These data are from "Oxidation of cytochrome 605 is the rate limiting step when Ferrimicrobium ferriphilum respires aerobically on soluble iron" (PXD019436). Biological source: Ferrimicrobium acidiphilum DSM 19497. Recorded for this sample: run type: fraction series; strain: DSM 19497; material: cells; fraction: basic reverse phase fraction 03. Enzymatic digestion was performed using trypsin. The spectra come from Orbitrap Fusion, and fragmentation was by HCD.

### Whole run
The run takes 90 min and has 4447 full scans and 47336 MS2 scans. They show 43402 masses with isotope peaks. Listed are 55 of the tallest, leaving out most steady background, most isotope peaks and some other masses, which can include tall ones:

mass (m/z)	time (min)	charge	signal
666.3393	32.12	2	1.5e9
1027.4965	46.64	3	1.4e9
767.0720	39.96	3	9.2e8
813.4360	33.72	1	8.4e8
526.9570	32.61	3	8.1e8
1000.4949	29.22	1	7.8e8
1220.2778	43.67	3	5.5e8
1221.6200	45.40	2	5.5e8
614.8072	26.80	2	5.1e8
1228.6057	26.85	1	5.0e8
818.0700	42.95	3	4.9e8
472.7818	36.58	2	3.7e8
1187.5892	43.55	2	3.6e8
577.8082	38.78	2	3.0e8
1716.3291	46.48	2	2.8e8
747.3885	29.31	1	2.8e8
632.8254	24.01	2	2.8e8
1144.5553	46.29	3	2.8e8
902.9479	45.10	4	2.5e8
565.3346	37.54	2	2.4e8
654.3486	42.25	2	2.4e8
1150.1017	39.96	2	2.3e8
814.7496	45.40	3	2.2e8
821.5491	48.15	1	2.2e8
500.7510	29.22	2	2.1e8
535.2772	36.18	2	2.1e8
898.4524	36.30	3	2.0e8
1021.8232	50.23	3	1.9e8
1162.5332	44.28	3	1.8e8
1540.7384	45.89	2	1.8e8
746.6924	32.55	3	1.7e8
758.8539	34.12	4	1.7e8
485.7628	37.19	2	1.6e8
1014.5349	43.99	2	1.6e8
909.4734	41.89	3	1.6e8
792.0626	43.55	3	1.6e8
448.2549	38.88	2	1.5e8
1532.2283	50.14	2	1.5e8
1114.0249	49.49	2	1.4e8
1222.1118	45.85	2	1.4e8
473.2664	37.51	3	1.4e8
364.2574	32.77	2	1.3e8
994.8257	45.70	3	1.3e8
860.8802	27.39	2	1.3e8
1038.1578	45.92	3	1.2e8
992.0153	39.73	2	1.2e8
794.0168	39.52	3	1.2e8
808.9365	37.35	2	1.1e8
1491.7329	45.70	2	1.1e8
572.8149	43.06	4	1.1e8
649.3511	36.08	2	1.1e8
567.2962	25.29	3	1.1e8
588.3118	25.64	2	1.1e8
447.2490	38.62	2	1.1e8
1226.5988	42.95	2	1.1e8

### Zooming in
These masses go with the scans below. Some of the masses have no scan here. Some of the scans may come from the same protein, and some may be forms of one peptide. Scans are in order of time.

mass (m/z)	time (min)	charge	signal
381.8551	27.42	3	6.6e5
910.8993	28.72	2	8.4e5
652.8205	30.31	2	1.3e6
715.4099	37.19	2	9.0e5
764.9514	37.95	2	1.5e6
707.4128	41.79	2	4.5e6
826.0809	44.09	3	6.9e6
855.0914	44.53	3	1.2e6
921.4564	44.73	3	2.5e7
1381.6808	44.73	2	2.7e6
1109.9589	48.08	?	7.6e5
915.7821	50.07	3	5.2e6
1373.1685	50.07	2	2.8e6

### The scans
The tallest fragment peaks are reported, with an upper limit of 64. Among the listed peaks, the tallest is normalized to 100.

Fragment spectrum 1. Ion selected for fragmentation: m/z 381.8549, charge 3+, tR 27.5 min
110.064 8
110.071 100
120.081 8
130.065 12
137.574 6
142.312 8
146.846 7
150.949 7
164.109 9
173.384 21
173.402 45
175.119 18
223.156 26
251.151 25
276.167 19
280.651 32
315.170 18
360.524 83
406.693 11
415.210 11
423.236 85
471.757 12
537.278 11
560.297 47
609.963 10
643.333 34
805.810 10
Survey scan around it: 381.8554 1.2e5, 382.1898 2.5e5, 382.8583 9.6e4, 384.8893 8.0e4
Assignments: 110.071 = Imm-H; 120.081 = Imm-F; 175.119 = y1; 223.156 = a2; 251.151 = b2; 276.167 = y2; 280.651 = y4²⁺; 360.524 = precursor-CH4SO³⁺; 423.236 = y3; 560.297 = y4; 643.333 = y5-CH4SO
Possible peptides:
1. HLWM[Oxidation]HFTR	confident

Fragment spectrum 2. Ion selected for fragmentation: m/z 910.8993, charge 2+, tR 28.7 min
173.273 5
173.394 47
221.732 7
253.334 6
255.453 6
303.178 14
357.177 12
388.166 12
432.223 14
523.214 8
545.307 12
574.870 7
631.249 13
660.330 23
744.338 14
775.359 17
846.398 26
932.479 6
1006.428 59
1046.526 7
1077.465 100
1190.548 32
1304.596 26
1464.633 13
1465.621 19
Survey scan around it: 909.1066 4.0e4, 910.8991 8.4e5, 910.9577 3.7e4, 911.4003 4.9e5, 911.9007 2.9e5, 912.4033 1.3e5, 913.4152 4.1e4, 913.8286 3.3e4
Assignments: 303.178 = y2; 357.177 = b3; 388.166 = internal C[Carbamidomethyl]NL; 432.223 = y3; 545.307 = y4; 631.249 = b5; 660.330 = y5; 744.338 = b6; 775.359 = y6; 846.398 = y7; 1006.428 = y8; 1077.465 = y9; 1190.548 = y10; 1304.596 = y11; 1464.633 = y12
Possible peptides:
1. LDQC[Carbamidomethyl]NLAC[Carbamidomethyl]ADDIEQR	confident

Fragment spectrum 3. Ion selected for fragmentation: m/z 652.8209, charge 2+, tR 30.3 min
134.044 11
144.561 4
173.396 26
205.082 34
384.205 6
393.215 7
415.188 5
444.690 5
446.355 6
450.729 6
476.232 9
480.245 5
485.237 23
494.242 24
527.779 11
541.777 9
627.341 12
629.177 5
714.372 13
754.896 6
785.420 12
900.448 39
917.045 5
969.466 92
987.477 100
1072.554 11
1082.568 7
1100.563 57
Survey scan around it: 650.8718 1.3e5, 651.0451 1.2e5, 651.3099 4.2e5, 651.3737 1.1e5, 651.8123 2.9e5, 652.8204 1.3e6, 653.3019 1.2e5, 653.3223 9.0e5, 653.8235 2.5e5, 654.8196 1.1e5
Assignments: 134.044 = y1; 205.082 = y2; 384.205 = b7-H2O²⁺; 393.215 = b7²⁺; 450.729 = b8²⁺; 485.237 = b9-H2O²⁺; 494.242 = b9²⁺; 541.777 = b10-H2O²⁺; 627.341 = b5; 714.372 = b6; 785.420 = b7; 900.448 = b8; 969.466 = b9-H2O; 987.477 = b9; 1082.568 = b10-H2O; 1100.563 = b10
Possible peptides:
1. RIELDSADSIAD	confident

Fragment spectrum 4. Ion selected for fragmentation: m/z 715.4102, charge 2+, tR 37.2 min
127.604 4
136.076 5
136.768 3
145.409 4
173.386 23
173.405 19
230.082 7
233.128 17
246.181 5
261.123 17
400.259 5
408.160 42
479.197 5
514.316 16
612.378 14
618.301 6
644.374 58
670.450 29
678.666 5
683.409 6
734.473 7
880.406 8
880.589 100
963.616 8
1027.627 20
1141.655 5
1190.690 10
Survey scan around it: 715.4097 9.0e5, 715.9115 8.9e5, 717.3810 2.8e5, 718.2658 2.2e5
Assignments: 136.076 = Imm-Y; 233.128 = internal PY-CO; 246.181 = y2; 261.123 = internal PY; 408.160 = internal PYM[Oxidation]; 479.197 = internal APYM[Oxidation]; 514.316 = y9²⁺; 612.378 = y11-CH4SO²⁺; 618.301 = internal PYM[Oxidation]PI; 644.374 = y11²⁺; 670.450 = y6; 683.409 = precursor-CH4SO²⁺; 880.589 = y8; 1027.627 = y9; 1190.690 = y10
Possible peptides:
1. AAPYM[Oxidation]PIPITIVK	confident

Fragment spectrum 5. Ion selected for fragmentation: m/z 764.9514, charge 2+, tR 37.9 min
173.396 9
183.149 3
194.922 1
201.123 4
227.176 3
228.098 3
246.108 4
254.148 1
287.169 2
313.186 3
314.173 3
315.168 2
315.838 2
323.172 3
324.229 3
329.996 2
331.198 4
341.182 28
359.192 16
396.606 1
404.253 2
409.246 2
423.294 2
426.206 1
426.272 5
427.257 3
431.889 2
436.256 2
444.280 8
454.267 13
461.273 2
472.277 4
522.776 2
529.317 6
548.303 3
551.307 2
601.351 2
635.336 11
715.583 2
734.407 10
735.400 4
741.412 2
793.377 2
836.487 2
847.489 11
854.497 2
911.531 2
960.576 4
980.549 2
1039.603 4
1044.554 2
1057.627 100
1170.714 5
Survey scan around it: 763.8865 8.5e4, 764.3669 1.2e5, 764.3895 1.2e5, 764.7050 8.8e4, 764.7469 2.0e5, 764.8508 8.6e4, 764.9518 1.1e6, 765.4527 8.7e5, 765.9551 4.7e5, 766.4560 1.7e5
Assignments: 201.123 = b2; 227.176 = internal II; 228.098 = internal SGT-H2O; 246.108 = internal SGT; 315.168 = internal GSLG; 324.229 = internal IPI; 331.198 = a4; 341.182 = b4-H2O; 359.192 = b4; 404.253 = y4; 444.280 = a5; 454.267 = b5-H2O; 461.273 = y5; 472.277 = b5; 529.317 = y11²⁺; 548.303 = y6; 635.336 = y7; 734.407 = y8; 847.489 = y9; 960.576 = y10; 1057.627 = y11; 1170.714 = y12
Possible peptides:
1. LSGTIPIIVSSGSLGK	confident

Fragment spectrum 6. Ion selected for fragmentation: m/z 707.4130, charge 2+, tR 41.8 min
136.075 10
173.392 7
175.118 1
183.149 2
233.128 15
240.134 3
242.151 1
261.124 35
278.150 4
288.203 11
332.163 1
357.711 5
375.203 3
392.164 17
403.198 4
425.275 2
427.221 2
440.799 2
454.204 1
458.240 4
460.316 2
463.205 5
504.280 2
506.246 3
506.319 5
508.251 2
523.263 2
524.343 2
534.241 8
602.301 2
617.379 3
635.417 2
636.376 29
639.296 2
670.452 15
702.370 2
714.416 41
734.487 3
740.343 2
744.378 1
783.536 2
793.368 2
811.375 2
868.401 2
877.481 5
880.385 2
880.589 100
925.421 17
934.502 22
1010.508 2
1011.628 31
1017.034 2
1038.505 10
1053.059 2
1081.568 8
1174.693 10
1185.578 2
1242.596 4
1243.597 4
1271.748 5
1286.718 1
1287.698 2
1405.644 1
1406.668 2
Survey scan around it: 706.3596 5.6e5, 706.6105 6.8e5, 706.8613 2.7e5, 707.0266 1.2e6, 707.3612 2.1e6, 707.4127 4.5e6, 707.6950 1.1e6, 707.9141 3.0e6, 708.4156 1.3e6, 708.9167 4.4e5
Relative to scan 4, the neutral mass is about 15.99 Da lighter. Recurring here: that scan's y6 and y8. Moved by the same mass, divided by the ion's charge: scan 4's y9 to 1011.628, y9²⁺ to 506.319, y10 to 1174.693, y11²⁺ to 636.376.
Assignments: 136.075 = Imm-Y; 233.128 = internal PY-CO; 240.134 = b3; 261.124 = internal PY; 332.163 = internal APY; 375.203 = a4; 392.164 = internal PYM; 403.198 = b4; 425.275 = internal IPIT; 440.799 = y8²⁺; 460.316 = y4; 463.205 = internal APYM; 506.246 = a5; 506.319 = y9²⁺; 524.343 = internal PITIV; 534.241 = b5; 602.301 = internal PYMPI; 635.417 = internal PIPITI; 636.376 = y11²⁺; 670.452 = y6; 744.378 = b7; 783.536 = y7; 880.589 = y8; 1011.628 = y9; 1174.693 = y10; 1271.748 = y11
Possible peptides:
1. AAPYMPIPITIVK	confident

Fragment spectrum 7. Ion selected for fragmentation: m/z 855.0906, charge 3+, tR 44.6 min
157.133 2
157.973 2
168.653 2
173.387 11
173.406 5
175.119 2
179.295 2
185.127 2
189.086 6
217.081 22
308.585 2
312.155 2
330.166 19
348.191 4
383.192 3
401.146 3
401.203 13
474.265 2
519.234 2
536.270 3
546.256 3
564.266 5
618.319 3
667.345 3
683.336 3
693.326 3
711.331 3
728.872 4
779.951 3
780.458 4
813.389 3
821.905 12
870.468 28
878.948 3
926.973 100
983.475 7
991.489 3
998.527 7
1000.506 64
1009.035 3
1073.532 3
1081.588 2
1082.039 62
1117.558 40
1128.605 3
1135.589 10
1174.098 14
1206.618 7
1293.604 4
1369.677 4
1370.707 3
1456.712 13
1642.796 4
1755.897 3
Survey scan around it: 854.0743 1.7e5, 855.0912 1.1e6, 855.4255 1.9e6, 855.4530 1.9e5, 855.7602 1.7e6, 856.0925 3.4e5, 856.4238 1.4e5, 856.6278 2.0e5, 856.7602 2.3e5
Assignments: 157.133 = internal LA-CO; 175.119 = y1; 185.127 = internal LA; 189.086 = a2; 217.081 = b2; 312.155 = b3-H2O; 330.166 = b3; 348.191 = internal LAY; 383.192 = b4-H2O; 401.203 = b4; 474.265 = y4; 536.270 = a5; 546.256 = b5-H2O; 564.266 = b5; 683.336 = a6; 693.326 = b6-H2O; 711.331 = b6; 728.872 = y13²⁺; 813.389 = y14-NH3²⁺; 821.905 = y14²⁺; 870.468 = y8; 926.973 = y16²⁺; 991.489 = y17-H2O²⁺; 998.527 = y9; 1000.506 = y17²⁺; 1073.532 = y18-NH3²⁺; 1082.039 = y18²⁺; 1117.558 = y19²⁺; 1135.589 = y10; 1174.098 = y20²⁺; 1206.618 = y11; 1369.677 = y12; 1456.712 = y13; 1642.796 = y14; 1755.897 = y15
Possible peptides:
1. SELAYFPLWSYAHQPAVELADR	confident

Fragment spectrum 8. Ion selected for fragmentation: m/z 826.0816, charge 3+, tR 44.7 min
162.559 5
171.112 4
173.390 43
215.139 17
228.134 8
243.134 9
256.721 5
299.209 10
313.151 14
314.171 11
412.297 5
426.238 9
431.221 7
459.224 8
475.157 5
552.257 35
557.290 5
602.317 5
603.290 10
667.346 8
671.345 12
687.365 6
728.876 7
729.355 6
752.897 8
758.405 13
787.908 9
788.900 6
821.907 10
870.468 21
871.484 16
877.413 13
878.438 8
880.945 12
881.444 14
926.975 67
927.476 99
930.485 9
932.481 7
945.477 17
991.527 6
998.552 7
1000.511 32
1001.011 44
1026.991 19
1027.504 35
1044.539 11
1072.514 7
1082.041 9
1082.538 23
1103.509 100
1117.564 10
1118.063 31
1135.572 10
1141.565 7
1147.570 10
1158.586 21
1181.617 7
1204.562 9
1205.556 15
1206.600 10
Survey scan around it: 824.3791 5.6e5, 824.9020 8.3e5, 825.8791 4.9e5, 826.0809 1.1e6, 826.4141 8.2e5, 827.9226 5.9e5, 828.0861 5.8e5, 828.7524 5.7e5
Against scan 7, this peptide measures about 87.03 Da lighter. The peaks in common include scan 7's y10, y11, y13²⁺, y14²⁺, y16²⁺, y17²⁺, y18²⁺ and y19²⁺. Moved by the same mass: scan 7's b3 to 243.134 (b2 here), b4 to 314.171 (b3 here).
Assignments: 215.139 = a2; 243.134 = b2; 314.171 = b3; 459.224 = b4-H2O; 728.876 = y13²⁺; 821.907 = y14²⁺; 870.468 = y8; 878.438 = y15²⁺; 926.975 = y16²⁺; 927.476 = y16²⁺ iso1; 1000.511 = y17²⁺; 1001.011 = y17²⁺ iso1; 1082.041 = y18²⁺; 1117.564 = y19²⁺; 1135.572 = y10; 1206.600 = y11
Possible peptides:
1. ELAYFPLWSYAHQPAVELADR	confident

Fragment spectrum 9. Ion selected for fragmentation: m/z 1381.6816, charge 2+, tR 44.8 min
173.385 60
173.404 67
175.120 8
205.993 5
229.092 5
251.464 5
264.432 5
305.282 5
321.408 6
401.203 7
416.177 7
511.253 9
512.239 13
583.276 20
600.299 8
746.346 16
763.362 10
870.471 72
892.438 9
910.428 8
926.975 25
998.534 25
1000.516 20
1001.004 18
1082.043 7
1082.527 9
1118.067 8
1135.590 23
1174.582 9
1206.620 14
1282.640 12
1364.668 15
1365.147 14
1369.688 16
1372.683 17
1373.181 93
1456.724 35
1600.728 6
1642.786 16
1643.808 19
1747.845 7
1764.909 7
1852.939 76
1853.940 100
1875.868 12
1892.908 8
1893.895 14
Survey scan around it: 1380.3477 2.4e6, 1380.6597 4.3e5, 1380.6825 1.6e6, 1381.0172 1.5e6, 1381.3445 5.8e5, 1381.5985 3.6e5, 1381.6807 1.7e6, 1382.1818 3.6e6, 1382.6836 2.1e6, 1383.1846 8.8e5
Against scan 7, this peptide measures about 199.10 Da heavier. Recurring here: scan 7's y10, y11, y12, y13, y14, y16²⁺, y17²⁺ and y18²⁺. Shifted by that mass: that scan's b2 to 416.177 (b4 here), b4 to 600.299 (b6 here), b5 to 763.362 (b7 here), b6 to 910.428 (b8 here).
Assignments: 175.120 = y1; 401.203 = internal ASEL; 416.177 = b4; 511.253 = b5-H2O; 512.239 = b5-NH3; 583.276 = b6-NH3; 600.299 = b6; 746.346 = b7-NH3; 763.362 = b7; 870.471 = y8; 892.438 = b8-H2O; 910.428 = b8; 926.975 = y16²⁺; 998.534 = y9; 1000.516 = y17²⁺; 1082.043 = y18²⁺; 1135.590 = y10; 1206.620 = y11; 1369.688 = y12; 1372.683 = precursor-H2O²⁺; 1373.181 = precursor-NH3²⁺; 1456.724 = y13; 1642.786 = y14; 1747.845 = b15-NH3; 1852.939 = y16; 1853.940 = y16 iso1; 1875.868 = b16-NH3; 1892.908 = b16; 1893.895 = b16 iso1
Possible peptides:
1. QASELAYFPLWSYAHQPAVELADR	confident

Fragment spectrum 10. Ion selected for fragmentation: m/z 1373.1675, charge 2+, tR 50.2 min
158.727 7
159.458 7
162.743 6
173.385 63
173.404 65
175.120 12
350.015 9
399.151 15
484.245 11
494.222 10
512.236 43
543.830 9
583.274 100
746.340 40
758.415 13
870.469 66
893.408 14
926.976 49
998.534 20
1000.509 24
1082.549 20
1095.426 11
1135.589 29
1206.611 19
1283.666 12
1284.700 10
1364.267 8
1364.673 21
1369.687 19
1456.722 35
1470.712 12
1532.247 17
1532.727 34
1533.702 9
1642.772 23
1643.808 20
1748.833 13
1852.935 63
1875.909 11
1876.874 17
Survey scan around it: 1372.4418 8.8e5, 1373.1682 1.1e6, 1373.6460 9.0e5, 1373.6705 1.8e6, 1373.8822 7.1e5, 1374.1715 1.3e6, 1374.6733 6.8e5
Compared with scan 9, the neutral mass is about 17.03 Da lighter. Recurring here: scan 9's y9, y10, y11, y12, y13, y16, y16²⁺ and y17²⁺. Moved by the same mass: scan 9's b4 to 399.151, b6 to 583.274, b7 to 746.340, b8 to 893.408.
Assignments: 175.120 = y1; 399.151 = b4; 484.245 = a5; 494.222 = b5-H2O; 512.236 = b5; 583.274 = b6; 746.340 = b7; 870.469 = y8; 893.408 = b8; 926.976 = y16²⁺; 998.534 = y9; 1000.509 = y17²⁺; 1135.589 = y10; 1206.611 = y11; 1364.673 = precursor-NH3²⁺; 1369.687 = y12; 1456.722 = y13; 1852.935 = y16
Possible peptides:
1. [Gln->pyro-Glu]-QASELAYFPLWSYAHQPAVELADR	confident

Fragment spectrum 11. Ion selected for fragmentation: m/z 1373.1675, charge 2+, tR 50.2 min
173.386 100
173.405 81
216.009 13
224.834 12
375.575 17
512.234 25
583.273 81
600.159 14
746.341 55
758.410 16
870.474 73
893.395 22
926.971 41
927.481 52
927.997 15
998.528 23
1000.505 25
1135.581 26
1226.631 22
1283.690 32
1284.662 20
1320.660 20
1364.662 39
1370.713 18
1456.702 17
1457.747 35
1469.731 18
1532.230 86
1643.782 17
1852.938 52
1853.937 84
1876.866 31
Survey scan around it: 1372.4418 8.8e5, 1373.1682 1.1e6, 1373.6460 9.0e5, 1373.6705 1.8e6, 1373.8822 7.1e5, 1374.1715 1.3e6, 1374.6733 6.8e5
The same precursor as scan 10 and at about the same time. The peaks in common include scan 10's b8, y8, y9, y10, y13, y16, y16²⁺ and y17²⁺.
Assignments: 512.234 = b5; 583.273 = b6; 746.341 = b7; 870.474 = y8; 893.395 = b8; 926.971 = y16²⁺; 927.481 = y16²⁺ iso1; 998.528 = y9; 1000.505 = y17²⁺; 1135.581 = y10; 1364.662 = precursor-NH3²⁺; 1456.702 = y13; 1852.938 = y16; 1853.937 = y16 iso1
Possible peptides:
1. [Gln->pyro-Glu]-QASELAYFPLWSYAHQPAVELADR	fairly confident

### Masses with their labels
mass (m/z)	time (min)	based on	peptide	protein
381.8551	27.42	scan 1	HLWM[Oxidation]HFTR	bioK1
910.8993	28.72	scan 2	LDQC[Carbamidomethyl]NLAC[Carbamidomethyl]ADDIEQR	bioK1
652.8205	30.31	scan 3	RIELDSADSIAD	Bifunctional phosphoglucose/phosphomannose isomerase (A0A0D8FVD4)
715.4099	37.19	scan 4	AAPYM[Oxidation]PIPITIVK	Bifunctional phosphoglucose/phosphomannose isomerase (A0A0D8FVD4)
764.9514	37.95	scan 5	LSGTIPIIVSSGSLGK	Bifunctional phosphoglucose/phosphomannose isomerase (A0A0D8FVD4)
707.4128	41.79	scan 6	AAPYMPIPITIVK	Bifunctional phosphoglucose/phosphomannose isomerase (A0A0D8FVD4)
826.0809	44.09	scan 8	ELAYFPLWSYAHQPAVELADR	bioK1
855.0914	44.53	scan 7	SELAYFPLWSYAHQPAVELADR	bioK1
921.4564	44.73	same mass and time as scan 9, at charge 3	QASELAYFPLWSYAHQPAVELADR	bioK1
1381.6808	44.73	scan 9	QASELAYFPLWSYAHQPAVELADR	bioK1
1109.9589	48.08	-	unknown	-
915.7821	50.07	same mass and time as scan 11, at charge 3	[Gln->pyro-Glu]-QASELAYFPLWSYAHQPAVELADR	bioK1
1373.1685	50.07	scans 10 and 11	[Gln->pyro-Glu]-QASELAYFPLWSYAHQPAVELADR	bioK1

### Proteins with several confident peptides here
- Scans 1, 2, 7, 8, 9, 10 and 11: 5 peptides of L-lysine--8-amino-7-oxononanoate transaminase (bioK1, A0A0D8FYE0). These scans cover residues 13-20, 74-97 and 192-206 of its 453 residues.
- Scans 3, 4, 5 and 6: 3 peptides of Bifunctional phosphoglucose/phosphomannose isomerase (FEAC_12120, A0A0D8FVD4). These scans cover residues 60-72, 181-192 and 198-213 of its 345 residues.